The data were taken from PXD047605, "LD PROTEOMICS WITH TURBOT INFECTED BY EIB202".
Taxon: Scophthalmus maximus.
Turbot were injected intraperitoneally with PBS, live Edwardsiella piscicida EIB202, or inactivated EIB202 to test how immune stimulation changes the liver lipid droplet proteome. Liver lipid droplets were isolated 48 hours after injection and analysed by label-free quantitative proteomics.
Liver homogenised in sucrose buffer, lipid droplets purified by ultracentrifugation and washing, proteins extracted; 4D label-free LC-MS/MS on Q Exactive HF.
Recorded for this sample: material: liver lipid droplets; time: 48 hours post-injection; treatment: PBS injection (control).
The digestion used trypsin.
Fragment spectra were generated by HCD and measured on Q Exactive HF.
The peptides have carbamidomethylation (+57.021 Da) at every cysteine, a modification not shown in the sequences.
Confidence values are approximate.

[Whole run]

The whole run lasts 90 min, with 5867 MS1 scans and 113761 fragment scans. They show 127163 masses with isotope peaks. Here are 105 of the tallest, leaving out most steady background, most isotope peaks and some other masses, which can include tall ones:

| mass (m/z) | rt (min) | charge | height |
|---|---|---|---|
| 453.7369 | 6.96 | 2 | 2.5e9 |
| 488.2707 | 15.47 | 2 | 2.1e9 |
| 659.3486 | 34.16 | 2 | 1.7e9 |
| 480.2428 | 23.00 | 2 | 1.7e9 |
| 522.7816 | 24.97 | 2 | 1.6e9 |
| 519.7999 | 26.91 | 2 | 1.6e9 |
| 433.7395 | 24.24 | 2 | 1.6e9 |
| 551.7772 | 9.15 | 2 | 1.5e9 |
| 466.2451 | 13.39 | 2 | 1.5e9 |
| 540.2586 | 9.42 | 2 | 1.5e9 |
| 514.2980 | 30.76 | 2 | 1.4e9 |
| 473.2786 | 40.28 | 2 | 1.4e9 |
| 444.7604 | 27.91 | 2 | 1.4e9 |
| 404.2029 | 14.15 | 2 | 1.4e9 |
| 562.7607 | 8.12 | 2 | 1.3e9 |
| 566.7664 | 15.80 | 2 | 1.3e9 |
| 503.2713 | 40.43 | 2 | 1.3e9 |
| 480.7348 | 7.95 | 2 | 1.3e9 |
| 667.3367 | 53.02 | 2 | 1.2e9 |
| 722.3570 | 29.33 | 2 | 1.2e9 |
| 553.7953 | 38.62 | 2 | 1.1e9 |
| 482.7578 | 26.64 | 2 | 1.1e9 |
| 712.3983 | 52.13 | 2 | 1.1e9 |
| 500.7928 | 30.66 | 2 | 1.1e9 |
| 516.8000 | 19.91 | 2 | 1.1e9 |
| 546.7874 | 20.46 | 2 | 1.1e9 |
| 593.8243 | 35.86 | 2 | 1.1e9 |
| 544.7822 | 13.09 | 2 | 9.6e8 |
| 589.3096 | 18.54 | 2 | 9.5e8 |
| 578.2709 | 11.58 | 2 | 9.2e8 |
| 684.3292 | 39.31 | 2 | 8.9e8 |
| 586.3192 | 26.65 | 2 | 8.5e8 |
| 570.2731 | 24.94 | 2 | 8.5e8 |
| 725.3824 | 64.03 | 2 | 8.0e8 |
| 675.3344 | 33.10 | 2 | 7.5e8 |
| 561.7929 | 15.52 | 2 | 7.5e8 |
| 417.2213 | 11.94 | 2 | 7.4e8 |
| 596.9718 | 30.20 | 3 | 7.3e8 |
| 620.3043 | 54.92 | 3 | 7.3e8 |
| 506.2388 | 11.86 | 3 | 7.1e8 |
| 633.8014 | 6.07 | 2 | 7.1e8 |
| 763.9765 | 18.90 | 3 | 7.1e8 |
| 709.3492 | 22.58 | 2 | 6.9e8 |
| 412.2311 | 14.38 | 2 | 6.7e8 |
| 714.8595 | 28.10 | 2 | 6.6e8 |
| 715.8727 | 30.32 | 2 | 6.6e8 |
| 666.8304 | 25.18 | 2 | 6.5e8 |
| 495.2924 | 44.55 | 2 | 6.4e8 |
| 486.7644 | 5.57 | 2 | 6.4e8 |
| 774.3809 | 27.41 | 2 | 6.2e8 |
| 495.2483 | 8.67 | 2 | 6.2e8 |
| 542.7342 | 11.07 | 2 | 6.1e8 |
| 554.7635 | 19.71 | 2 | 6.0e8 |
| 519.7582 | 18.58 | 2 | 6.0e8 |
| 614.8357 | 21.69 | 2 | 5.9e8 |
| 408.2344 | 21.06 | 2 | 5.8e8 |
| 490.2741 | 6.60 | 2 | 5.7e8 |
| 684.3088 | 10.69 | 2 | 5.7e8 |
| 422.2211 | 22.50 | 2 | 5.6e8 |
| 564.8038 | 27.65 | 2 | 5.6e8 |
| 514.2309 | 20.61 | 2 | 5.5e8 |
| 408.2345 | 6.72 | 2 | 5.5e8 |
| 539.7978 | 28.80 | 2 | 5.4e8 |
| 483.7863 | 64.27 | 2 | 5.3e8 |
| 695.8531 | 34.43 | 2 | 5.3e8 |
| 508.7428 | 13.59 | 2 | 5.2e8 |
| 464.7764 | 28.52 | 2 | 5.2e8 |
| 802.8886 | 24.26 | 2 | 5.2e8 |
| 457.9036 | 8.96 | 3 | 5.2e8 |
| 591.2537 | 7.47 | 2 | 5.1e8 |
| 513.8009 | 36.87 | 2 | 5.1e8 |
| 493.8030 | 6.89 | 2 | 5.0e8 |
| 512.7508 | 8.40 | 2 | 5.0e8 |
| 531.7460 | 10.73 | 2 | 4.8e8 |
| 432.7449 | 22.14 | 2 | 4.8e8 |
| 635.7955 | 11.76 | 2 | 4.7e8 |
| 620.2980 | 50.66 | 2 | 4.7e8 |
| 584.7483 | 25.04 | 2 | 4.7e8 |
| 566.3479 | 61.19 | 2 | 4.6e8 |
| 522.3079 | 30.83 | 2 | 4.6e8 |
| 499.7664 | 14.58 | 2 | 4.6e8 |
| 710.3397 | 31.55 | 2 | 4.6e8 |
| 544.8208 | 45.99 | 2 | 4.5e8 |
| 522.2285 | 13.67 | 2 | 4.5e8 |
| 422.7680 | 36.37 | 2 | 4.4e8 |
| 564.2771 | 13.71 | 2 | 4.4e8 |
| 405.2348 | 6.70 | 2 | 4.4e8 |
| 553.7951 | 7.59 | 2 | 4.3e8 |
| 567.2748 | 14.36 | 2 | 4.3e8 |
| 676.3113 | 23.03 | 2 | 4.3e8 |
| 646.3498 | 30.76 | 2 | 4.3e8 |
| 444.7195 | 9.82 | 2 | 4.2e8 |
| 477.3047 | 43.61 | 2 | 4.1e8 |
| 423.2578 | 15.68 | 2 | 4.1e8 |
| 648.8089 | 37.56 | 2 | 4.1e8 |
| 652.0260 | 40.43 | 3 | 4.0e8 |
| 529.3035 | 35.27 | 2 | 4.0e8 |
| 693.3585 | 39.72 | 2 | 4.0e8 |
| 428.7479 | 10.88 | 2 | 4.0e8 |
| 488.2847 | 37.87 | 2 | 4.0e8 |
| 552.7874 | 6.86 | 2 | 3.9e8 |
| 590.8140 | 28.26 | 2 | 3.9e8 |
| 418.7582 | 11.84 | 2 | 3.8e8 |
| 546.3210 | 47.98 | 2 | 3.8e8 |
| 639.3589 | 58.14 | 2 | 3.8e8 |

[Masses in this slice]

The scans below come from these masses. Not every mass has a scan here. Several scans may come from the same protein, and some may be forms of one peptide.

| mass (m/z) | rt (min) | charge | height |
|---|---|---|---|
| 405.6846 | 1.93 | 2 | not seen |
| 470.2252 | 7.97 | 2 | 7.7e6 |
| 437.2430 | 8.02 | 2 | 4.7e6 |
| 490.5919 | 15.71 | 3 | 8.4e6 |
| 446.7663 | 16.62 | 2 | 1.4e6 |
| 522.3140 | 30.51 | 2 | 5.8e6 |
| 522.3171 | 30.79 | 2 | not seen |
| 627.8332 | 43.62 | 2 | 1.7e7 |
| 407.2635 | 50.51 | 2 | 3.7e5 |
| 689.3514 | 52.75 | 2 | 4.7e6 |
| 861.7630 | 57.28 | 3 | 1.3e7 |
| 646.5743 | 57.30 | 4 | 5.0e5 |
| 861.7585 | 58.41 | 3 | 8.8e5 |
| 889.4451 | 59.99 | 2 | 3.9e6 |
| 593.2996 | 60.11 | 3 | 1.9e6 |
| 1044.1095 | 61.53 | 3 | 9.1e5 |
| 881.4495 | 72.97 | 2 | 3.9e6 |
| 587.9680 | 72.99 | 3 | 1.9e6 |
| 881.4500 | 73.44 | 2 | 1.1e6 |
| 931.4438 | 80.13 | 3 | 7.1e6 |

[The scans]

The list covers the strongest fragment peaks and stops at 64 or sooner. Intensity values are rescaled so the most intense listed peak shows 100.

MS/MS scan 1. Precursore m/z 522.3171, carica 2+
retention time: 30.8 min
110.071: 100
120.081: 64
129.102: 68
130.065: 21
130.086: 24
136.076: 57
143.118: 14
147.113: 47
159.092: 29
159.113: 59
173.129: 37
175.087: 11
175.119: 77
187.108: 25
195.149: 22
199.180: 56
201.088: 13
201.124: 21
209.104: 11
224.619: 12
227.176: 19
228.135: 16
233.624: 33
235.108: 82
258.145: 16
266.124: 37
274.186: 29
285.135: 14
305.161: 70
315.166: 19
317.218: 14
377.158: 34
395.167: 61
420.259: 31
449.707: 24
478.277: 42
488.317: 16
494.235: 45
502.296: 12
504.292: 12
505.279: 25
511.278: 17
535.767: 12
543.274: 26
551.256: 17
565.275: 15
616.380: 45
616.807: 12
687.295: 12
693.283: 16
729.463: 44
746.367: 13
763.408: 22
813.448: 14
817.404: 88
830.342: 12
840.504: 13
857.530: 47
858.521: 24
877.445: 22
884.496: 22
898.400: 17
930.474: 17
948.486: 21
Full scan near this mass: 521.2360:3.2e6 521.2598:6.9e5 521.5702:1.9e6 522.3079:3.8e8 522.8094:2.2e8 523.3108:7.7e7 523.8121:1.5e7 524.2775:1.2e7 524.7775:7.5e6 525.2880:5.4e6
What each peak is:
| m/z | ion |
|---|---|
| 175.119 | y1 +R |
| 488.317 | y4 +TVL |
| 616.380 | y5 +Q |
| 729.463 | y6 +I |
| 857.530 | y7 +Q |
| 187.108 | b2 +SV |
| 315.166 | b3 +Q |
| 840.504 | y7-17 |
| 420.259 | y7-18^2 |
| 159.113 | a2 |
First choice: SVQIQTVLR
Certainty: 90%
Protein: Putative transmembrane emp24 domain-containing protein 5-like (tmed5, A0A2U9C3T9)
Likely interfering peptide: HQEVAEYFHAGLENM(ox)GLK, 4+, precursor 523.00. Ions: y1 147.113, b2 266.124, y3 317.218, b3 395.167, b4 494.235, b5 565.275, y8 877.445, y9 948.486

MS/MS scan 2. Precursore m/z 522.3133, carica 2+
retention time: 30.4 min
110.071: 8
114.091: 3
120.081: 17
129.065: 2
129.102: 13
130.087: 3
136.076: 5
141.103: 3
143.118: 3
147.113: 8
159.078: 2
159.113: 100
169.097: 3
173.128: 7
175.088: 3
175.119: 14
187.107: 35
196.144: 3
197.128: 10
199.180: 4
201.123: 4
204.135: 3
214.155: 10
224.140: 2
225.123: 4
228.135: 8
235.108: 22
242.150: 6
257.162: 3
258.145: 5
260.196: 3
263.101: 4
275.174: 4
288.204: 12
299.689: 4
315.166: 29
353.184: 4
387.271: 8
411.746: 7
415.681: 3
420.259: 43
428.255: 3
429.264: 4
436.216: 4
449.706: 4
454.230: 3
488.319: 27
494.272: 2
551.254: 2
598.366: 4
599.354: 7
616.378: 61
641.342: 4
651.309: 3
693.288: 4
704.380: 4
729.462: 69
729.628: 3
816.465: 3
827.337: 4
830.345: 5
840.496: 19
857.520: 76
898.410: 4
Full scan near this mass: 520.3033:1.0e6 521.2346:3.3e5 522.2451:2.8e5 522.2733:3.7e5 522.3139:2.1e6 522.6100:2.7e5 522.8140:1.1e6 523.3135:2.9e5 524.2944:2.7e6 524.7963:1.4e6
The same precursor as scan 1 and at about the same time. The peaks in common include that scan's b2, b3, y1, y4, y5, y6 and y7.
What each peak is:
| m/z | ion |
|---|---|
| 175.119 | y1 +R |
| 288.204 | y2 +L |
| 387.271 | y3 +V |
| 488.319 | y4 +T |
| 616.378 | y5 +Q |
| 729.462 | y6 +I |
| 857.520 | y7 +Q |
| 429.264 | y7^2 |
| 187.107 | b2 +SV |
| 315.166 | b3 +Q |
| 428.255 | b4 +I |
| 598.366 | y5-18 |
| 599.354 | y5-17 |
| 299.689 | y5-18^2 |
| 840.496 | y7-17 |
| 420.259 | y7-18^2 |
| 169.097 | b2-18 |
| 159.113 | a2 |
| 173.128 | TV-28 internal |
| 201.123 | TV internal |
| 214.155 | QI-28 internal |
| 228.135 | VQ internal |
| 242.150 | QI internal |
First choice: SVQIQTVLR
Certainty: 99%
Protein: Putative transmembrane emp24 domain-containing protein 5-like (tmed5, A0A2U9C3T9)

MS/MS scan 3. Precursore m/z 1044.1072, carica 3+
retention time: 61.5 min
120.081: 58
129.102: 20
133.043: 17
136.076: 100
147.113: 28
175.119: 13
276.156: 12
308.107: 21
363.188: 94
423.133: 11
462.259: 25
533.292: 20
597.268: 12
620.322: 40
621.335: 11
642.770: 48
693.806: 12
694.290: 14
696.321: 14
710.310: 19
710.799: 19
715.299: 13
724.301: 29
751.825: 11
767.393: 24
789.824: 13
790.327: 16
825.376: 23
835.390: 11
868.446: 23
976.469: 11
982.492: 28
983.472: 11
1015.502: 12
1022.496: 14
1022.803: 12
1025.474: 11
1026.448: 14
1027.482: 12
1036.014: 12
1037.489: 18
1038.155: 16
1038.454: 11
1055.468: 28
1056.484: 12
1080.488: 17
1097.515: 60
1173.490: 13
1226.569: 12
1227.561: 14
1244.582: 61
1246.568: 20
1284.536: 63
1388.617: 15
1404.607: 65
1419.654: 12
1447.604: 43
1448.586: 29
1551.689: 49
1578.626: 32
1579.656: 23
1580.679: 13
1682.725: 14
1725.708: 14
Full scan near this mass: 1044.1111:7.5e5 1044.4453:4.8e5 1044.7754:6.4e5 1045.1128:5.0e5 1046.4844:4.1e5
What each peak is:
| m/z | ion |
|---|---|
| 147.113 | y1 +K |
| 276.156 | y2 +E |
| 363.188 | y3 +S |
| 462.259 | y4 +V |
| 533.292 | y5 +A |
| 620.322 | y6 +S |
| 767.393 | y7 +F |
| 868.446 | y8 +T |
| 982.492 | y9 +N |
| 1097.515 | y10 +D |
| 1244.582 | y11 +F |
| 1404.607 | y12 +C |
| 1551.689 | y13 +F |
| 1682.725 | y14 +M |
| 597.268 | b6 |
| 696.321 | b7 +V |
| 825.376 | b8 +E |
| 1055.468 | b10 +TE |
| 1284.536 | b13 +GGD |
| 642.770 | b13^2 |
| 1447.604 | b14 +Y |
| 724.301 | b14^2 |
| 1578.626 | b15 +M |
| 789.824 | b15^2 |
| 1725.708 | b16 +F |
| 129.102 | y1-18 |
| 1080.488 | y10-17 |
| 1226.569 | y11-18 |
| 1227.561 | y11-17 |
| 693.806 | y12-18^2 |
| 694.290 | y12-17^2 |
| 715.299 | b14-18^2 |
| 308.107 | FC internal |
| 423.133 | CFD internal |
| 120.081 | immonium F |
| 133.043 | immonium C(cam) |
| 136.076 | immonium Y |
| 790.327 | b15^2 M+1 |
First choice: SDGVHTVETEGGDYMFCFDNTFSAVSEK with an M+1 precursor
Certainty: 99%
Protein: Putative transmembrane emp24 domain-containing protein 5-like (tmed5, A0A2U9C3T9)

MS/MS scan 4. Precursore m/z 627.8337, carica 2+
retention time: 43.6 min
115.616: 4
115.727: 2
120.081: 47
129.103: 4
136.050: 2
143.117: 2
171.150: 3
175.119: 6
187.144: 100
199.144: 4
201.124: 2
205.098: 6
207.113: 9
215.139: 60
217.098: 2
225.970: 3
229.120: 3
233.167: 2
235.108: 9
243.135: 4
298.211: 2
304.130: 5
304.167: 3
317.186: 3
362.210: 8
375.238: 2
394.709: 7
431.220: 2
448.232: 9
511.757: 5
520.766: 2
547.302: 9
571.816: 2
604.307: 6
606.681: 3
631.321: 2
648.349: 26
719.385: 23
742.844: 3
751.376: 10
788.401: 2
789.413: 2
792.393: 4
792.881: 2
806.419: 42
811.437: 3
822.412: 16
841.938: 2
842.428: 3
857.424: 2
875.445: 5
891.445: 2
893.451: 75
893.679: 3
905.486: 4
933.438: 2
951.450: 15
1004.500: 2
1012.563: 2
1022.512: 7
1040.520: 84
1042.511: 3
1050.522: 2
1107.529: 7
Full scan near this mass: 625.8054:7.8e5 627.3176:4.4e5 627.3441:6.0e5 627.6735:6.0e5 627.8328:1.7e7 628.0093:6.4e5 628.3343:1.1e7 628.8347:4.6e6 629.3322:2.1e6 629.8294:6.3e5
What each peak is:
| m/z | ion |
|---|---|
| 175.119 | y1 +R |
| 448.232 | y3 +CL |
| 547.302 | y4 +V |
| 648.349 | y5 +T |
| 719.385 | y6 +A |
| 806.419 | y7 +S |
| 893.451 | y8 +S |
| 1040.520 | y9 +F |
| 520.766 | y9^2 |
| 215.139 | b2 +TL |
| 362.210 | b3 +F |
| 631.321 | y5-17 |
| 788.401 | y7-18 |
| 394.709 | y7-18^2 |
| 875.445 | y8-18 |
| 1022.512 | y9-18 |
| 511.757 | y9-18^2 |
| 789.413 | b8-18 |
| 187.144 | a2 |
| 201.124 | TV internal |
| 207.113 | FS-28 internal |
| 217.098 | FS-18 internal |
| 235.108 | FS internal |
| 120.081 | immonium F |
First choice: TLFSSATVCLR
Certainty: 90%
Protein: Pentraxin family member (LOC118307955, A0A8D3B4X3)
Likely interfering peptide: FGVEAFNDSLR, 2+, precursor 627.81. Ions: b2 205.098, b3 304.167, y3 375.238, y5 604.307, y6 751.376, y7 822.412, y8 951.450, y9 1050.522

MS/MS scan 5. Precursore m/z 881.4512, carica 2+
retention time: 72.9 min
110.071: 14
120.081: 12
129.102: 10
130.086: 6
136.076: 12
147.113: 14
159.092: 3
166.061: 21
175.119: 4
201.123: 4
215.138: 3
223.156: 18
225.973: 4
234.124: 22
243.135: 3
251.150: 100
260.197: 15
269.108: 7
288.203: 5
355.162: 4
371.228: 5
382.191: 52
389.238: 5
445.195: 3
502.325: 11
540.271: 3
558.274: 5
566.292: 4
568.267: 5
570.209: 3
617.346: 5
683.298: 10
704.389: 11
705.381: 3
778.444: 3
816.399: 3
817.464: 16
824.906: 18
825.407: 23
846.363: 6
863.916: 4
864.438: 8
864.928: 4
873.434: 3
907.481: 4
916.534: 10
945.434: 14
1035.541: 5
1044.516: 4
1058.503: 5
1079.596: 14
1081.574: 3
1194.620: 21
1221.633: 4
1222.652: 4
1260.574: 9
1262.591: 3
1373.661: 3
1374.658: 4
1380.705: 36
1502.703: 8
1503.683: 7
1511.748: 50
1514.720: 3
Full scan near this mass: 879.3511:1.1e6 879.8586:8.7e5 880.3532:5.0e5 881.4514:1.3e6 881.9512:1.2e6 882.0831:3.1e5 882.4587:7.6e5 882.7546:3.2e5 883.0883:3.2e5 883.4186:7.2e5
What each peak is:
| m/z | ion |
|---|---|
| 147.113 | y1 +K |
| 260.197 | y2 +I |
| 389.238 | y3 +E |
| 502.325 | y4 +I |
| 617.346 | y5 +D |
| 704.389 | y6 +S |
| 817.464 | y7 +L |
| 916.534 | y8 +V |
| 1079.596 | y9 +Y |
| 1194.620 | y10 +D |
| 1380.705 | y11 +W |
| 1511.748 | y12 +M |
| 824.906 | y13^2 +H |
| 251.150 | b2 +LH |
| 382.191 | b3 +M |
| 568.267 | b4 +W |
| 683.298 | b5 +D |
| 846.363 | b6 +Y |
| 945.434 | b7 +V |
| 1058.503 | b8 +L |
| 1260.574 | b10 +SD |
| 1373.661 | b11 +I |
| 1502.703 | b12 +E |
| 129.102 | y1-18 |
| 130.086 | y1-17 |
| 371.228 | y3-18 |
| 816.399 | y13-17^2 |
| 223.156 | a2 |
| 201.123 | LS internal |
| 215.138 | IE-28 internal |
| 243.135 | IE internal |
| 269.108 | HM internal |
| 445.195 | SDIE internal |
| 110.071 | immonium H |
| 136.076 | immonium Y |
| 159.092 | immonium W |
| 825.407 | y13^2 M+1 |
| 1374.658 | b11 M+1 |
First choice: LHMWDYVLSDIEIK
Certainty: 99%
Protein: Pentraxin family member (LOC118307955, A0A8D3B4X3)

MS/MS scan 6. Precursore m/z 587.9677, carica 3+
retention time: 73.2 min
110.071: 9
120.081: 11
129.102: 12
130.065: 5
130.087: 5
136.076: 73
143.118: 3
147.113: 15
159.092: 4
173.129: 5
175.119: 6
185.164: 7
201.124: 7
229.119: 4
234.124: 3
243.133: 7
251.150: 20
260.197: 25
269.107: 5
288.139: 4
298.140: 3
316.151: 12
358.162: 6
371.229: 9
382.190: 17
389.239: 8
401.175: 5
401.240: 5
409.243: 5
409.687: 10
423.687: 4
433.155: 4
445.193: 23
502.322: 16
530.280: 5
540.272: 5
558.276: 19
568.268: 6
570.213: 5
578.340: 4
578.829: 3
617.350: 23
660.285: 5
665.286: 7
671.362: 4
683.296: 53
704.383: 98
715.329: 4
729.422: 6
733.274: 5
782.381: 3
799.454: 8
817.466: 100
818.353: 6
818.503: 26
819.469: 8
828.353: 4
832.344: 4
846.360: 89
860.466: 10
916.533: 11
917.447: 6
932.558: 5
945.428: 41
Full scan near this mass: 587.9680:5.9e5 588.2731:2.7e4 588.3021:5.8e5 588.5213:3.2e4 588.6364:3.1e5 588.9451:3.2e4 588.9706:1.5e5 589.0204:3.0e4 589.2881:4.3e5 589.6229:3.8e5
Same neutral mass as scan 5, at another charge and at about the same time. Recurring here: that scan's y1, y2, y3, y4, y5, y6, y7 and y8.
What each peak is:
| m/z | ion |
|---|---|
| 147.113 | y1 +K |
| 260.197 | y2 +I |
| 389.239 | y3 +E |
| 502.322 | y4 +I |
| 617.350 | y5 +D |
| 704.383 | y6 +S |
| 817.466 | y7 +L |
| 916.533 | y8 +V |
| 251.150 | b2 +LH |
| 382.190 | b3 +M |
| 568.268 | b4 +W |
| 683.296 | b5 +D |
| 846.360 | b6 +Y |
| 423.687 | b6^2 |
| 945.428 | b7 +V |
| 129.102 | y1-18 |
| 130.087 | y1-17 |
| 371.229 | y3-18 |
| 799.454 | y7-18 |
| 665.286 | b5-18 |
| 828.353 | b6-18 |
| 540.272 | a4 |
| 173.129 | LS-28 internal |
| 201.124 | LS internal |
| 229.119 | DI internal |
| 243.133 | IE internal |
| 269.107 | HM internal |
| 298.140 | LSD-18 internal |
| 316.151 | LSD internal |
| 358.162 | DIE internal |
| 433.155 | MWD internal |
| 445.193 | SDIE internal |
| 570.213 | HMWD internal |
| 110.071 | immonium H |
| 136.076 | immonium Y |
| 159.092 | immonium W |
First choice: LHMWDYVLSDIEIK
Certainty: 99%
Protein: Pentraxin family member (LOC118307955, A0A8D3B4X3)

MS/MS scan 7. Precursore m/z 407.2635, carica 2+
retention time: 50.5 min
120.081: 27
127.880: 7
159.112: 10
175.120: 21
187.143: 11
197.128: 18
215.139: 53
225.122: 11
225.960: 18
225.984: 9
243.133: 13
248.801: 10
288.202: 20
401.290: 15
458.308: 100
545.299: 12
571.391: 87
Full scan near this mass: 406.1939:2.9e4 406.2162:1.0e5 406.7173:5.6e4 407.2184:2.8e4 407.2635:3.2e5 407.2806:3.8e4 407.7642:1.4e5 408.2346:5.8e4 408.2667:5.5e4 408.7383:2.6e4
What each peak is:
| m/z | ion |
|---|---|
| 175.120 | y1 +R |
| 288.202 | y2 +L |
| 401.290 | y3 +L |
| 458.308 | y4 +G |
| 571.391 | y5 +L |
| 243.133 | b2 +EL |
| 225.122 | b2-18 |
| 215.139 | a2 |
First choice: ELLGLLR
Certainty: 50%
Not ruled out: ELLGILR [50%]
These differ only by I and L, which have the same mass.
Protein: Neurobeachin-like protein 2 (nbeal1, A0A8D3DPW4)

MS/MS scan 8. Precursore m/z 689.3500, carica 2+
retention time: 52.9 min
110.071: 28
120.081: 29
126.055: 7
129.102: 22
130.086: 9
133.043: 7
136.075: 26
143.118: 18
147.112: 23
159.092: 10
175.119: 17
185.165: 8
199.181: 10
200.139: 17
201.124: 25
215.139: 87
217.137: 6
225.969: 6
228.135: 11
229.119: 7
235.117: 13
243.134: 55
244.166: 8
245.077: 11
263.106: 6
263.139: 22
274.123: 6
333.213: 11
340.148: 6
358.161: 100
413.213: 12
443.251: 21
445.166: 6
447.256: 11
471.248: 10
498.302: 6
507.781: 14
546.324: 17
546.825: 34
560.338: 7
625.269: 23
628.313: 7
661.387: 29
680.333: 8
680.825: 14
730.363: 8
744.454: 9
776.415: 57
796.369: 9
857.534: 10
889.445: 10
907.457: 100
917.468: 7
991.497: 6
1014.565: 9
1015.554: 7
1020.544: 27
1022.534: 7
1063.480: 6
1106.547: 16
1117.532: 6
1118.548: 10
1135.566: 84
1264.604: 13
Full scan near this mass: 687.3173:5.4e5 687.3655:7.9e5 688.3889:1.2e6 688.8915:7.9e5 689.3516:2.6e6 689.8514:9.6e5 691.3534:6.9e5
What each peak is:
| m/z | ion |
|---|---|
| 147.112 | y1 +K |
| 333.213 | y3 +SV |
| 447.256 | y4 +N |
| 560.338 | y5 +L |
| 661.387 | y6 +T |
| 776.415 | y7 +D |
| 907.457 | y8 +M |
| 1020.544 | y9 +I |
| 1135.566 | y10 +D |
| 1264.604 | y11 +E |
| 243.134 | b2 +LE |
| 358.161 | b3 +D |
| 471.248 | b4 +I |
| 129.102 | y1-18 |
| 130.086 | y1-17 |
| 889.445 | y8-18 |
| 1118.548 | y10-17 |
| 340.148 | b3-18 |
| 215.139 | a2 |
| 443.251 | a4 |
| 200.139 | LN-28 internal |
| 201.124 | DI-28 internal |
| 228.135 | LN internal |
| 229.119 | DI internal |
| 245.077 | ED internal |
First choice: LEDIMDTLNSVK
Certainty: 99%
Protein: Putative transmembrane emp24 domain-containing protein 5-like (tmed5, A0A2U9C3T9)

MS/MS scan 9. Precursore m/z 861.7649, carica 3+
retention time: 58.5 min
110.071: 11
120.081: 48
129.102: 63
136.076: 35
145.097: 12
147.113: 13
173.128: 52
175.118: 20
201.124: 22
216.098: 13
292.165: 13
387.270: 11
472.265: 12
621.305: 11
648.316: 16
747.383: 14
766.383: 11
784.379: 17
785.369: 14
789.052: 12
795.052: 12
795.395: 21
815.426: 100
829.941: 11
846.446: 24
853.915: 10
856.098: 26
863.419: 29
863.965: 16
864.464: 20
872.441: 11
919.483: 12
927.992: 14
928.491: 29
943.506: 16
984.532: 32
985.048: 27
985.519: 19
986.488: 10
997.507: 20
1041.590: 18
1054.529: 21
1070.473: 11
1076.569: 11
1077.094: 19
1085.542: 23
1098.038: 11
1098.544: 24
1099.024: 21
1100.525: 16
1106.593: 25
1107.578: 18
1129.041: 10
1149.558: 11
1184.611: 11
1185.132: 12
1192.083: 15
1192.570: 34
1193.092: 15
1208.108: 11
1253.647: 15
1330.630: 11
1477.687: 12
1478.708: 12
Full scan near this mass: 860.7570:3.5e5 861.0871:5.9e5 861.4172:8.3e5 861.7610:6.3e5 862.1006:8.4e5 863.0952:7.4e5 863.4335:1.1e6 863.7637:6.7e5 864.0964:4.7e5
What each peak is:
| m/z | ion |
|---|---|
| 175.118 | y1 +R |
| 387.270 | y3 +VL |
| 815.426 | y7 |
| 943.506 | y8 +K |
| 472.265 | y8^2 |
| 1106.593 | y9 +Y |
| 1253.647 | y10 +F |
| 928.491 | y15^2 |
| 1054.529 | y17^2 +DH |
| 1098.038 | y18^2 +S |
| 1192.083 | y20^2 +ST |
| 795.052 | y20^3 |
| 201.124 | b2 +SL |
| 1070.473 | b10 |
| 1330.630 | b12 +FL |
| 1477.687 | b13 +F |
| 1099.024 | b19^2 |
| 863.419 | y14-17^2 |
| 919.483 | y15-18^2 |
| 173.128 | a2 |
| 856.098 | precursor-17^3 |
| 292.165 | YK internal |
| 110.071 | immonium H |
| 120.081 | immonium F |
| 136.076 | immonium Y |
| 1098.544 | y18^2 M+1 |
First choice: SLSTSDHLNDFLFYKPSEDVLR
Certainty: 99%
Protein: Pentraxin family member (LOC118307955, A0A8D3B4X3)

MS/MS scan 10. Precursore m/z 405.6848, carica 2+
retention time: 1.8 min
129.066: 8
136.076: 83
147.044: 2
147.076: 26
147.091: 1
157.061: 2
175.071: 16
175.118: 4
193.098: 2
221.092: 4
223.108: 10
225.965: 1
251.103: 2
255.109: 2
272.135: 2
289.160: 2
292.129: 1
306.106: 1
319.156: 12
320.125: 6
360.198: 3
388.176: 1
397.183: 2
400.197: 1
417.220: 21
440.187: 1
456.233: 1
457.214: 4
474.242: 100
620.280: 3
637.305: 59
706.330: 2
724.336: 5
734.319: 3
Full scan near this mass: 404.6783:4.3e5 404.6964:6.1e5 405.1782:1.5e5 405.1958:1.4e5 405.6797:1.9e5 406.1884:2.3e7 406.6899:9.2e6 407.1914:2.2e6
What each peak is:
| m/z | ion |
|---|---|
| 175.118 | y1 +R |
| 289.160 | y3 +GG |
| 360.198 | y4 +A |
| 417.220 | y5 +G |
| 474.242 | y6 +G |
| 272.135 | y3-17 |
| 400.197 | y5-17 |
| 457.214 | y6-17 |
First choice: (ac)-M(ox)FGGAGGR
Certainty: 80%
Protein: IF rod domain-containing protein (LOC118305315, A0A8D3AUY5), if the peptide is right

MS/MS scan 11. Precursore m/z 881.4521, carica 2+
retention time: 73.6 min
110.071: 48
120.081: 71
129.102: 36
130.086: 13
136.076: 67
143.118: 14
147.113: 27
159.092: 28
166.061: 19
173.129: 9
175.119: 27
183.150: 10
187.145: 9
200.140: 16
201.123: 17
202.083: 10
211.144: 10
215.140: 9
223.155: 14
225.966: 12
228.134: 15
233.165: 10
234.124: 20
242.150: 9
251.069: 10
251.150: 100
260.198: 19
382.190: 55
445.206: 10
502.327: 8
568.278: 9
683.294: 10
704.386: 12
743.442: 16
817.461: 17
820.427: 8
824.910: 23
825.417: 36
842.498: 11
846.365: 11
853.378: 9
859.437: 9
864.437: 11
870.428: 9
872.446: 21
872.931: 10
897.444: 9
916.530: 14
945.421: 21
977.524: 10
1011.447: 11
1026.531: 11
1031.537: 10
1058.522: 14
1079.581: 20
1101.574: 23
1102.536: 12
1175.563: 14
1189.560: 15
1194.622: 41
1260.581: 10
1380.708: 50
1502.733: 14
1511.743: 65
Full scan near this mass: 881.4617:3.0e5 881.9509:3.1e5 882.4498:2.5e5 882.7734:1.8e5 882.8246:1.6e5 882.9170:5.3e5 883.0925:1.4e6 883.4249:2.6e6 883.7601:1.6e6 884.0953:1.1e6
Same precursor as scan 5. Recurring here: that scan's y6, y7, y8, y9, y10, y11, y12 and y13^2.
What each peak is:
| m/z | ion |
|---|---|
| 147.113 | y1 +K |
| 260.198 | y2 +I |
| 502.327 | y4 +IE |
| 704.386 | y6 +SD |
| 817.461 | y7 +L |
| 916.530 | y8 +V |
| 1079.581 | y9 +Y |
| 1194.622 | y10 +D |
| 1380.708 | y11 +W |
| 1511.743 | y12 +M |
| 824.910 | y13^2 +H |
| 251.150 | b2 +LH |
| 382.190 | b3 +M |
| 568.278 | b4 +W |
| 683.294 | b5 +D |
| 846.365 | b6 +Y |
| 945.421 | b7 +V |
| 1058.522 | b8 +L |
| 1260.581 | b10 +SD |
| 129.102 | y1-18 |
| 130.086 | y1-17 |
| 223.155 | a2 |
| 872.446 | precursor-18^2 |
| 872.931 | precursor-17^2 |
| 173.129 | LS-28 internal |
| 201.123 | LS internal |
| 110.071 | immonium H |
| 136.076 | immonium Y |
| 159.092 | immonium W |
| 825.417 | y13^2 M+1 |
First choice: LHMWDYVLSDIEIK
Certainty: 99%
Protein: Pentraxin family member (LOC118307955, A0A8D3B4X3)

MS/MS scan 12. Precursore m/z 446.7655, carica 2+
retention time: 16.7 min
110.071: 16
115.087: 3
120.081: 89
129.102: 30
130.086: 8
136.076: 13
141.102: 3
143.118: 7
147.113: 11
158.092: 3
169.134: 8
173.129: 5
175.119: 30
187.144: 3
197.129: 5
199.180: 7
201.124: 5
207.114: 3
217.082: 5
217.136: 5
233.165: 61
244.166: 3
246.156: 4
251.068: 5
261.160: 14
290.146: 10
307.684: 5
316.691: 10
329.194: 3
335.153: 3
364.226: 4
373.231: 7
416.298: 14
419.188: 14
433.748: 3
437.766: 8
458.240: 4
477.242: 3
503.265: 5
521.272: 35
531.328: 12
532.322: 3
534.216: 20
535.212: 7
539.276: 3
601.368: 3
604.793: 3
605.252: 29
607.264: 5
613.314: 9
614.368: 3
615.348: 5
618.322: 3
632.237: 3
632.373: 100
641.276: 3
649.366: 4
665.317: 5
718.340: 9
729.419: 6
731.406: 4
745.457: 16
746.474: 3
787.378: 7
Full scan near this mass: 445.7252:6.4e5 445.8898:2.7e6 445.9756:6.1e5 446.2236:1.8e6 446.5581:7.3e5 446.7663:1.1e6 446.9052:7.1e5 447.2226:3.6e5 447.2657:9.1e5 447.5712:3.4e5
What each peak is:
| m/z | ion |
|---|---|
| 175.119 | y1 +R |
| 416.298 | y3 +LK |
| 531.328 | y4 +D |
| 632.373 | y5 +T |
| 316.691 | y5^2 |
| 745.457 | y6 +L |
| 373.231 | y6^2 |
| 261.160 | b2 +FL |
| 158.092 | y1-17 |
| 614.368 | y5-18 |
| 615.348 | y5-17 |
| 307.684 | y5-18^2 |
| 364.226 | y6-18^2 |
| 233.165 | a2 |
| 437.766 | precursor-18^2 |
| 217.082 | TD internal |
| 120.081 | immonium F |
First choice: FLTDLKR
Certainty: 99%
Protein: Pentraxin family member (LOC118307955, A0A8D3B4X3)

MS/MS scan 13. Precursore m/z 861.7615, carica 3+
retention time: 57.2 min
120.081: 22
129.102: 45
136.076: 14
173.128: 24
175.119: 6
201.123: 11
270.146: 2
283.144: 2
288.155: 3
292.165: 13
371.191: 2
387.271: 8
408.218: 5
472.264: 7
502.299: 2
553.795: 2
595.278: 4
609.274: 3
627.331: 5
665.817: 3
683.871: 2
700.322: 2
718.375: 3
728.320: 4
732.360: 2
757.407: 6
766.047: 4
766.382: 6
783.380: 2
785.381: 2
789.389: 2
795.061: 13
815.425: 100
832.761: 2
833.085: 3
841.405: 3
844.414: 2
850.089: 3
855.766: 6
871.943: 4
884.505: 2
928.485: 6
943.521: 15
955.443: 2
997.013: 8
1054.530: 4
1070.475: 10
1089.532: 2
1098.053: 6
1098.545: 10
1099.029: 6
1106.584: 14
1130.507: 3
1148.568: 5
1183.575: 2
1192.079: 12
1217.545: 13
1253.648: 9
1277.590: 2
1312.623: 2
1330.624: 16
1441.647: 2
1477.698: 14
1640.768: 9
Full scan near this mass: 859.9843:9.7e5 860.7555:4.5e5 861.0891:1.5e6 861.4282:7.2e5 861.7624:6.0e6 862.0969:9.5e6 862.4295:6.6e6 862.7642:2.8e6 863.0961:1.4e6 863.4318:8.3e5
The same precursor as scan 9. Recurring here: scan 9's y8, y8^2, y9, y10, y15^2, y17^2, y20^2 and y20^3.
What each peak is:
| m/z | ion |
|---|---|
| 175.119 | y1 +R |
| 387.271 | y3 +VL |
| 502.299 | y4 +D |
| 718.375 | y6 +SE |
| 815.425 | y7 +P |
| 408.218 | y7^2 |
| 943.521 | y8 +K |
| 472.264 | y8^2 |
| 1106.584 | y9 +Y |
| 553.795 | y9^2 |
| 1253.648 | y10 +F |
| 627.331 | y10^2 |
| 683.871 | y11^2 +L |
| 757.407 | y12^2 +F |
| 871.943 | y14^2 +ND |
| 928.485 | y15^2 +L |
| 997.013 | y16^2 +H |
| 1054.530 | y17^2 +D |
| 1148.568 | y19^2 +TS |
| 766.047 | y19^3 |
| 1192.079 | y20^2 +S |
| 795.061 | y20^3 |
| 201.123 | b2 +SL |
| 288.155 | b3 +S |
| 728.320 | b7 |
| 841.405 | b8 +L |
| 955.443 | b9 +N |
| 1070.475 | b10 +D |
| 1217.545 | b11 +F |
| 609.274 | b11^2 |
| 1330.624 | b12 +L |
| 665.817 | b12^2 |
| 1477.698 | b13 +F |
| 1640.768 | b14 +Y |
| 1089.532 | y18-17^2 |
| 1183.575 | y20-17^2 |
| 270.146 | b3-18 |
| 371.191 | b4-18 |
| 1312.623 | b12-18 |
| 173.128 | a2 |
| 700.322 | a7 |
| 855.766 | precursor-18^3 |
| 292.165 | YK internal |
| 120.081 | immonium F |
| 136.076 | immonium Y |
| 766.382 | y19^3 M+1 |
First choice: SLSTSDHLNDFLFYKPSEDVLR
Certainty: 99%
Protein: Pentraxin family member (LOC118307955, A0A8D3B4X3)

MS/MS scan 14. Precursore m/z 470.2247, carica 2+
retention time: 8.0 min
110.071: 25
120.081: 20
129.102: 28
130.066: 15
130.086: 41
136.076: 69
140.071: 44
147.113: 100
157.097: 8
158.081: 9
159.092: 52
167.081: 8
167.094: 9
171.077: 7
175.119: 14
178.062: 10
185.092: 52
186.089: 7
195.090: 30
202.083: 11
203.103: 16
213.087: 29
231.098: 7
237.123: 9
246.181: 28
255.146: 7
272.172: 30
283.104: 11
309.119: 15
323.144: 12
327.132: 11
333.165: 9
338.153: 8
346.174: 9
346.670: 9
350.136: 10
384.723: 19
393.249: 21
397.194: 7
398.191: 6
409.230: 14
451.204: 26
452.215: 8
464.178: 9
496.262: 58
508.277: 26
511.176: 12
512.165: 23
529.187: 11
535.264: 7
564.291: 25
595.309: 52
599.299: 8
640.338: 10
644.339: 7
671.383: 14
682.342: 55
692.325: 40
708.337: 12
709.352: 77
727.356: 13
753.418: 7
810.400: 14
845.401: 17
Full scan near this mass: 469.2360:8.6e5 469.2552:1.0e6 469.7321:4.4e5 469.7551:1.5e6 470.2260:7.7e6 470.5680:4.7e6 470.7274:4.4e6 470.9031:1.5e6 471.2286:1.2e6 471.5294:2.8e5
What each peak is:
| m/z | ion |
|---|---|
| 147.113 | y1 +K |
| 246.181 | y2 +V |
| 393.249 | y3 +F |
| 508.277 | y4 +D |
| 595.309 | y5 +S |
| 709.352 | y6 +N |
| 810.400 | y7 +T |
| 231.098 | b2 +ET |
| 129.102 | y1-18 |
| 130.086 | y1-17 |
| 692.325 | y6-17 |
| 346.174 | y6-18^2 |
| 346.670 | y6-17^2 |
| 397.194 | y7-17^2 |
| 213.087 | b2-18 |
| 327.132 | b3-18 |
| 529.187 | b5-18 |
| 203.103 | a2 |
| 350.136 | SDF internal |
| 464.178 | NSDF internal |
| 120.081 | immonium F |
First choice: ETNSDFVK
Certainty: 99%
Protein: Pentraxin family member (LOC118307955, A0A8D3B4X3)

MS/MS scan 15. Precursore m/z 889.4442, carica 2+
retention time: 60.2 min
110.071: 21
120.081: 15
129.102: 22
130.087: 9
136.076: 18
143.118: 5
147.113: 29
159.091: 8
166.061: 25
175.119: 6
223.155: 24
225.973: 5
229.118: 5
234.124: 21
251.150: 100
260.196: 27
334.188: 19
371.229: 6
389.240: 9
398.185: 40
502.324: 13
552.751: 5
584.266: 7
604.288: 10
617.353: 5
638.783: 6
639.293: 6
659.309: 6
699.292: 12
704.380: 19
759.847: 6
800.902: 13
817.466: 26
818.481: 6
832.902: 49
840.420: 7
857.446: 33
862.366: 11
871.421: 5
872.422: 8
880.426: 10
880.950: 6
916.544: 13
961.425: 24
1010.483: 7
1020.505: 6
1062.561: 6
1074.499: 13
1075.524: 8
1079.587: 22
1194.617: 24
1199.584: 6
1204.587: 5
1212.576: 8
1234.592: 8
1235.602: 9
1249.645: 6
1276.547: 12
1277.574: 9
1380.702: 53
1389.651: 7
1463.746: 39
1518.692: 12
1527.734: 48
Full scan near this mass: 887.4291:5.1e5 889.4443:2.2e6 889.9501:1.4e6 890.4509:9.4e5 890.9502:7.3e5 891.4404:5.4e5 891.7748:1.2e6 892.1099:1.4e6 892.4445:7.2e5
Against scan 11, this peptide measures about 15.98 Da heavier. The peaks in common include that scan's y2, y4, y6, y7, y8, y9, y10 and y11. Moved by the same mass: that scan's b3 to 398.185, b4 to 584.266, b5 to 699.292, b6 to 862.366, b7 to 961.425.
What each peak is:
| m/z | ion |
|---|---|
| 147.113 | y1 +K |
| 260.196 | y2 +I |
| 389.240 | y3 +E |
| 502.324 | y4 +I |
| 617.353 | y5 +D |
| 704.380 | y6 +S |
| 817.466 | y7 +L |
| 916.544 | y8 +V |
| 1079.587 | y9 +Y |
| 1194.617 | y10 +D |
| 1380.702 | y11 +W |
| 1527.734 | y12 +M(ox) |
| 832.902 | y13^2 +H |
| 251.150 | b2 +LH |
| 398.185 | b3 +M(ox) |
| 584.266 | b4 +W |
| 699.292 | b5 +D |
| 862.366 | b6 +Y |
| 961.425 | b7 +V |
| 1074.499 | b8 +L |
| 638.783 | b10^2 +SD |
| 1389.651 | b11 +I |
| 1518.692 | b12 +E |
| 759.847 | b12^2 |
| 129.102 | y1-18 |
| 130.087 | y1-17 |
| 371.229 | y3-18 |
| 1062.561 | y9-17 |
| 1463.746 | y12-64 |
| 800.902 | y13-64^2 |
| 334.188 | b3-64 |
| 223.155 | a2 |
| 857.446 | precursor-64^2 |
| 229.118 | DI internal |
| 110.071 | immonium H |
| 136.076 | immonium Y |
| 159.091 | immonium W |
First choice: LHM(ox)WDYVLSDIEIK
Certainty: 99%
Protein: Pentraxin family member (LOC118307955, A0A8D3B4X3)

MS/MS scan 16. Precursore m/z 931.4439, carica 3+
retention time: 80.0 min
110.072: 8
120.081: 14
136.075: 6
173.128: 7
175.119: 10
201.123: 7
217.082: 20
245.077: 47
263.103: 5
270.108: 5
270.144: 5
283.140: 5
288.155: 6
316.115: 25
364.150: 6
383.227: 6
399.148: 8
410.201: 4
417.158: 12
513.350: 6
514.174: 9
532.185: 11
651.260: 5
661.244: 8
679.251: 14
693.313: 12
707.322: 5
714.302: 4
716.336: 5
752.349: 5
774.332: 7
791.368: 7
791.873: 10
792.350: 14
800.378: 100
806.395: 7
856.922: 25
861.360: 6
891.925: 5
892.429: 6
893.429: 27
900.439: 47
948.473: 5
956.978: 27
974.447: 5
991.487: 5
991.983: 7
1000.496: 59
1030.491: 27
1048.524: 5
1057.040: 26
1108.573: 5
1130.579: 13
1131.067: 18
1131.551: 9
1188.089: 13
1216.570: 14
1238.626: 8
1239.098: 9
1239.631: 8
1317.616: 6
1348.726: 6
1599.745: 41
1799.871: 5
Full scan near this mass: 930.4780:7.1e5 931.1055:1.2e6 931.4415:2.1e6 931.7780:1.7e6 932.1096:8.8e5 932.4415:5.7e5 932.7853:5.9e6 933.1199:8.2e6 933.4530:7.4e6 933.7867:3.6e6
What each peak is:
| m/z | ion |
|---|---|
| 175.119 | y1 +R |
| 693.313 | y5 |
| 806.395 | y6 +I |
| 893.429 | y7 +S |
| 1030.491 | y8 +H |
| 1216.570 | y9 +W |
| 1317.616 | y10 +T |
| 716.336 | y11^2 +N |
| 1599.745 | y13 +PA |
| 800.378 | y13^2 |
| 856.922 | y14^2 +L |
| 1799.871 | y15 +S |
| 900.439 | y15^2 |
| 956.978 | y16^2 +L |
| 1000.496 | y17^2 +S |
| 1057.040 | y18^2 +L |
| 1130.579 | y19^2 +F |
| 1188.089 | y20^2 +D |
| 1238.626 | y21^2 +T |
| 245.077 | b2 +DE |
| 316.115 | b3 +A |
| 417.158 | b4 +T |
| 532.185 | b5 +D |
| 679.251 | b6 +F |
| 792.350 | b7 +L |
| 707.322 | y11-18^2 |
| 791.368 | y13-18^2 |
| 791.873 | y13-17^2 |
| 891.925 | y15-17^2 |
| 948.473 | y16-17^2 |
| 991.487 | y17-18^2 |
| 991.983 | y17-17^2 |
| 1048.524 | y18-17^2 |
| 399.148 | b4-18 |
| 514.174 | b5-18 |
| 661.244 | b6-18 |
| 774.332 | b7-18 |
| 861.360 | b8-18 |
| 974.447 | b9-18 |
| 217.082 | a2 |
| 651.260 | a6 |
| 173.128 | LS-28 internal |
| 201.123 | LS internal |
| 263.103 | DF internal |
| 270.144 | SLS-18 internal |
| 283.140 | PAN internal |
| 288.155 | SLS internal |
| 364.150 | TDF internal |
| 110.072 | immonium H |
| 120.081 | immonium F |
| 892.429 | y15-17^2 M+1 |
First choice: DEATDFLSLSLPANTWHSICATWR with an M+1 precursor
Certainty: 99%
Protein: Pentraxin family member (LOC118307955, A0A8D3B4X3)

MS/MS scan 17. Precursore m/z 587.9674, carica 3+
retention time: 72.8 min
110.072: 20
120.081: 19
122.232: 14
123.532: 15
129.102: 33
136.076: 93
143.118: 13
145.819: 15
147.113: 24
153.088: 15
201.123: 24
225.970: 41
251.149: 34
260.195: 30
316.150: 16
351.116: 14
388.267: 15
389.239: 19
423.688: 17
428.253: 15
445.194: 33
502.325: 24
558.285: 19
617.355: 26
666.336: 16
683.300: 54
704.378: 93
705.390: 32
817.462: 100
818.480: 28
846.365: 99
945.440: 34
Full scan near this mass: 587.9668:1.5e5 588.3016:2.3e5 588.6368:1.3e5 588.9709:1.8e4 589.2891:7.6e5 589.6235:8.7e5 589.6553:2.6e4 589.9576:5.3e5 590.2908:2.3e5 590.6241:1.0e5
The same precursor as scan 6 and at about the same time. Recurring here: that scan's b7, y1, y2, y3, y4, y5, y6 and y7.
What each peak is:
| m/z | ion |
|---|---|
| 147.113 | y1 +K |
| 260.195 | y2 +I |
| 389.239 | y3 +E |
| 502.325 | y4 +I |
| 617.355 | y5 +D |
| 704.378 | y6 +S |
| 817.462 | y7 +L |
| 251.149 | b2 +LH |
| 683.300 | b5 +MWD |
| 846.365 | b6 +Y |
| 423.688 | b6^2 |
| 945.440 | b7 +V |
| 129.102 | y1-18 |
| 201.123 | LS internal |
| 316.150 | LSD internal |
| 445.194 | SDIE internal |
| 110.072 | immonium H |
| 136.076 | immonium Y |
First choice: LHMWDYVLSDIEIK
Certainty: 99%
Protein: Pentraxin family member (LOC118307955, A0A8D3B4X3)

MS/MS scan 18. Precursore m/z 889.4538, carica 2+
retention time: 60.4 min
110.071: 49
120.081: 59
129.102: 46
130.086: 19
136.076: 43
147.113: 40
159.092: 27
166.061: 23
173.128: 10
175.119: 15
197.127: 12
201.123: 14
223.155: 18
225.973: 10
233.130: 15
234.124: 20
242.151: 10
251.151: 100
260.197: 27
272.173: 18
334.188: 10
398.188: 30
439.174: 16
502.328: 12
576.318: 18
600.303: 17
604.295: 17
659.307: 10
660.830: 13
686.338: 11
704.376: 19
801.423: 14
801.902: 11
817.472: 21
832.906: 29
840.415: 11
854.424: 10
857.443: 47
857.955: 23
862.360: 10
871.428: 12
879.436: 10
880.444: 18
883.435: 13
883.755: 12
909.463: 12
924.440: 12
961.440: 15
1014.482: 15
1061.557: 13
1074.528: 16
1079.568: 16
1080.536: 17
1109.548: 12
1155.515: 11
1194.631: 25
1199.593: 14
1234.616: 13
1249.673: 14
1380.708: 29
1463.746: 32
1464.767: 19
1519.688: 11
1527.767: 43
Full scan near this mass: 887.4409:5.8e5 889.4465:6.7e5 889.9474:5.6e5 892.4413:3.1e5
Same precursor as scan 15 and at about the same time. The peaks in common include that scan's y2, y4, y6, y7, y10, y11, y12 and y13^2.
What each peak is:
| m/z | ion |
|---|---|
| 147.113 | y1 +K |
| 260.197 | y2 +I |
| 502.328 | y4 +IE |
| 704.376 | y6 +SD |
| 817.472 | y7 +L |
| 1194.631 | y10 +DYV |
| 1380.708 | y11 +W |
| 1527.767 | y12 +M(ox) |
| 832.906 | y13^2 +H |
| 251.151 | b2 +LH |
| 398.188 | b3 +M(ox) |
| 862.360 | b6 +WDY |
| 961.440 | b7 +V |
| 1074.528 | b8 +L |
| 129.102 | y1-18 |
| 130.086 | y1-17 |
| 1463.746 | y12-64 |
| 334.188 | b3-64 |
| 686.338 | b11-18^2 |
| 223.155 | a2 |
| 880.444 | precursor-18^2 |
| 173.128 | LS-28 internal |
| 201.123 | LS internal |
| 110.071 | immonium H |
| 136.076 | immonium Y |
| 159.092 | immonium W |
First choice: LHM(ox)WDYVLSDIEIK
Certainty: 90%
Protein: Pentraxin family member (LOC118307955, A0A8D3B4X3)

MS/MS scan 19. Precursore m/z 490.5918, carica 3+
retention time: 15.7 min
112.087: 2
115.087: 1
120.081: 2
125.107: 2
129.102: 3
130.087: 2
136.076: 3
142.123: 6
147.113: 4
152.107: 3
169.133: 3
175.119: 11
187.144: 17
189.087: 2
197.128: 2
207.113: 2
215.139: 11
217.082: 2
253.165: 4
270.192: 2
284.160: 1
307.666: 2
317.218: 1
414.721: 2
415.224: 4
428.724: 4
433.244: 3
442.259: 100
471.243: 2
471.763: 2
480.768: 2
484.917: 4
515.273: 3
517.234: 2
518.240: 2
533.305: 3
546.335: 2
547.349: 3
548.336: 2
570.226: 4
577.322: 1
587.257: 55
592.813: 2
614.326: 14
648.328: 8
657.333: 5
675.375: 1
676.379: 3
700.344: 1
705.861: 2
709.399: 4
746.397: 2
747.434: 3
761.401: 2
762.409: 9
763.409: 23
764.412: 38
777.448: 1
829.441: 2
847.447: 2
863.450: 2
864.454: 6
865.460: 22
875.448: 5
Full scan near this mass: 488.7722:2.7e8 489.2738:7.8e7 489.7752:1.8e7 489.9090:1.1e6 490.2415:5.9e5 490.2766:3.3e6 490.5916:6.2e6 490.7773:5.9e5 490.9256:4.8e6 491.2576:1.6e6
What each peak is:
| m/z | ion |
|---|---|
| 175.119 | y1 +R |
| 614.326 | y5 |
| 307.666 | y5^2 |
| 442.259 | y7^2 +LR |
| 592.813 | y9^2 +WD |
| 657.333 | y10^2 +E |
| 587.257 | b4 |
| 700.344 | b5 +L |
| 428.724 | b6^2 +R |
| 648.328 | b10^2 |
| 570.226 | b4-17 |
| 484.917 | precursor-17^3 |
| 169.133 | PV-28 internal |
| 197.128 | PV internal |
| 270.192 | LR internal |
| 112.087 | immonium R-17 |
First choice: REWDLRPVQDR
Certainty: 75%

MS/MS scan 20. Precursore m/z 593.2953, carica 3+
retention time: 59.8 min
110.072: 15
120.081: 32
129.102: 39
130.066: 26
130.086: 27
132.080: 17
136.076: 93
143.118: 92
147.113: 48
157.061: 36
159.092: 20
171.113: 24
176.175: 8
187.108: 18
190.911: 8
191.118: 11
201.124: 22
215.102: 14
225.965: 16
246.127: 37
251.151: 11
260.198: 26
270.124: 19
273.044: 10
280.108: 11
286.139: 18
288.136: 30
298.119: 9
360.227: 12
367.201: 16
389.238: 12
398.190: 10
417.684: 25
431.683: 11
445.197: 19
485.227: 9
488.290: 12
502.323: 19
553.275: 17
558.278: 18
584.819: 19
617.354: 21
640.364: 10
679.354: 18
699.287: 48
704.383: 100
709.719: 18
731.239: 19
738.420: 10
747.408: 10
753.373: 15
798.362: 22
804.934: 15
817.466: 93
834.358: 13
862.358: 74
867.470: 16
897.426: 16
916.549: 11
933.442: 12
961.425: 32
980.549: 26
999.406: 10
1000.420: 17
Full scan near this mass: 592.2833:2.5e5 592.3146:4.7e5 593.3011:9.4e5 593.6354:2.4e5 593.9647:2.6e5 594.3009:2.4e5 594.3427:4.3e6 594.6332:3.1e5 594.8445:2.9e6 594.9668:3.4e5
The same neutral mass as scan 15, at another charge and at about the same time. The peaks in common include scan 15's y1, y2, y3, y4, y5, y6, y7 and y8.
What each peak is:
| m/z | ion |
|---|---|
| 147.113 | y1 +K |
| 260.198 | y2 +I |
| 389.238 | y3 +E |
| 502.323 | y4 +I |
| 617.354 | y5 +D |
| 704.383 | y6 +S |
| 817.466 | y7 +L |
| 916.549 | y8 +V |
| 251.151 | b2 +LH |
| 398.190 | b3 +M(ox) |
| 699.287 | b5 +WD |
| 862.358 | b6 +Y |
| 431.683 | b6^2 |
| 961.425 | b7 +V |
| 129.102 | y1-18 |
| 130.086 | y1-17 |
| 798.362 | b6-64 |
| 897.426 | b7-64 |
| 834.358 | a6 |
| 201.124 | LS internal |
| 445.197 | SDIE internal |
| 110.072 | immonium H |
| 136.076 | immonium Y |
| 159.092 | immonium W |
First choice: LHM(ox)WDYVLSDIEIK
Certainty: 90%
Protein: Pentraxin family member (LOC118307955, A0A8D3B4X3)
Likely interfering peptide: GLDVDSLVIEHIQVNK, 3+, precursor 593.66. Ions: b2 171.113, b3 286.139, y3 360.227, y7 867.470, y8 980.549

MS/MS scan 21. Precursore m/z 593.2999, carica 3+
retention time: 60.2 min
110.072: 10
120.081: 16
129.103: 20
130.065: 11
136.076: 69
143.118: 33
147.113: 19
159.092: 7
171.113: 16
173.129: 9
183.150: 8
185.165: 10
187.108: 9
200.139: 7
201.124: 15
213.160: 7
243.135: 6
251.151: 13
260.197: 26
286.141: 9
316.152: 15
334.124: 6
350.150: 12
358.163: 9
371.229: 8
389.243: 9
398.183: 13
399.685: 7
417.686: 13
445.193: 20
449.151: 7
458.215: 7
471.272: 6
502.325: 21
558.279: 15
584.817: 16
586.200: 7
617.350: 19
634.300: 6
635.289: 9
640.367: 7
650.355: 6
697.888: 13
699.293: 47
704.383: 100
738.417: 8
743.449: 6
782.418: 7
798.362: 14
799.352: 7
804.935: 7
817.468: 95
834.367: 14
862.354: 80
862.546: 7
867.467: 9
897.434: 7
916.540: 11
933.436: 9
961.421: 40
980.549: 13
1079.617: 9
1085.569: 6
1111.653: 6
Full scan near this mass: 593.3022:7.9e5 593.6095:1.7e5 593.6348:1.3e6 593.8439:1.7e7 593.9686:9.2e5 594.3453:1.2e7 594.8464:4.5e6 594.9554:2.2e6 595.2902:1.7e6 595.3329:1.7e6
Same neutral mass as scan 15, at another charge and at about the same time. The peaks in common include scan 15's y1, y2, y3, y4, y5, y6, y7 and y8.
What each peak is:
| m/z | ion |
|---|---|
| 147.113 | y1 +K |
| 260.197 | y2 +I |
| 389.243 | y3 +E |
| 502.325 | y4 +I |
| 617.350 | y5 +D |
| 704.383 | y6 +S |
| 817.468 | y7 +L |
| 916.540 | y8 +V |
| 251.151 | b2 +LH |
| 398.183 | b3 +M(ox) |
| 699.293 | b5 +WD |
| 350.150 | b5^2 |
| 862.354 | b6 +Y |
| 961.421 | b7 +V |
| 129.103 | y1-18 |
| 371.229 | y3-18 |
| 798.362 | b6-64 |
| 834.367 | a6 |
| 933.436 | a7 |
| 173.129 | LS-28 internal |
| 185.165 | VL-28 internal |
| 201.124 | LS internal |
| 213.160 | VL internal |
| 243.135 | IE internal |
| 316.152 | LSD internal |
| 334.124 | M(ox)W internal |
| 358.163 | DIE internal |
| 445.193 | SDIE internal |
| 449.151 | M(ox)WD internal |
| 110.072 | immonium H |
| 136.076 | immonium Y |
| 159.092 | immonium W |
First choice: LHM(ox)WDYVLSDIEIK
Certainty: 99%
Protein: Pentraxin family member (LOC118307955, A0A8D3B4X3)
Likely interfering peptide: GLDVDSLVIEHIQVNK, 3+, precursor 593.66. Ions: b2 171.113, b3 286.141, y7 867.467, y8 980.549, y9 1079.617

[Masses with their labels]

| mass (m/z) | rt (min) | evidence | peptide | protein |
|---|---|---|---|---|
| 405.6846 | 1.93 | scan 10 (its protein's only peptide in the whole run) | (ac)-M(ox)FGGAGGR (uncertain) | IF rod domain-containing protein (A0A8D3AUY5), if the peptide is right (rests on one peptide) |
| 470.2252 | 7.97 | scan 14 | ETNSDFVK | Pentraxin family member (A0A8D3B4X3) |
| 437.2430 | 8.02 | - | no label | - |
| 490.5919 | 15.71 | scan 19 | REWDLRPVQDR (uncertain) | - |
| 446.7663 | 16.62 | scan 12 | FLTDLKR | Pentraxin family member (A0A8D3B4X3) |
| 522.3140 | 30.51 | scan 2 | SVQIQTVLR | tmed5 |
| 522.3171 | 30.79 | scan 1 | SVQIQTVLR | tmed5 |
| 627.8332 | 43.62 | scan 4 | TLFSSATVCLR | Pentraxin family member (A0A8D3B4X3) |
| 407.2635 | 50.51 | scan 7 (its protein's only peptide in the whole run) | ELLGLLR (I or L uncertain) | nbeal1 (rests on one peptide) |
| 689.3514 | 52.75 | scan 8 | LEDIMDTLNSVK | tmed5 |
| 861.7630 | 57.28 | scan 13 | SLSTSDHLNDFLFYKPSEDVLR | Pentraxin family member (A0A8D3B4X3) |
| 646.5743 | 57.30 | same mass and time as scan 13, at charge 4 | SLSTSDHLNDFLFYKPSEDVLR | Pentraxin family member (A0A8D3B4X3) |
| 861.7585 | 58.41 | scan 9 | SLSTSDHLNDFLFYKPSEDVLR | Pentraxin family member (A0A8D3B4X3) |
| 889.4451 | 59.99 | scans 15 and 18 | LHM(ox)WDYVLSDIEIK | Pentraxin family member (A0A8D3B4X3) |
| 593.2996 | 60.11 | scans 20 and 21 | LHM(ox)WDYVLSDIEIK | Pentraxin family member (A0A8D3B4X3) |
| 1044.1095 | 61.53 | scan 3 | SDGVHTVETEGGDYMFCFDNTFSAVSEK with an M+1 precursor | tmed5 |
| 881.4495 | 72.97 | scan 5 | LHMWDYVLSDIEIK | Pentraxin family member (A0A8D3B4X3) |
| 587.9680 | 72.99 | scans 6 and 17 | LHMWDYVLSDIEIK | Pentraxin family member (A0A8D3B4X3) |
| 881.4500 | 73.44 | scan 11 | LHMWDYVLSDIEIK | Pentraxin family member (A0A8D3B4X3) |
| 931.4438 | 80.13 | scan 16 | DEATDFLSLSLPANTWHSICATWR with an M+1 precursor | Pentraxin family member (A0A8D3B4X3) |

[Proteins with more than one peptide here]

- Scans 1, 2, 3 and 8: 3 peptides of Putative transmembrane emp24 domain-containing protein 5-like (tmed5, A0A2U9C3T9). These scans cover residues 91-118, 152-163 and 169-177 of its 228 residues.
- Scans 4, 5, 6, 9, 11, 12, 13, 14, 15, 16, 17, 18, 20 and 21: 6 peptides of Pentraxin family member (LOC118307955, A0A8D3B4X3). These scans cover residues 31-38, 44-61, 67-88, 93-116 and 174-187 of its 236 residues.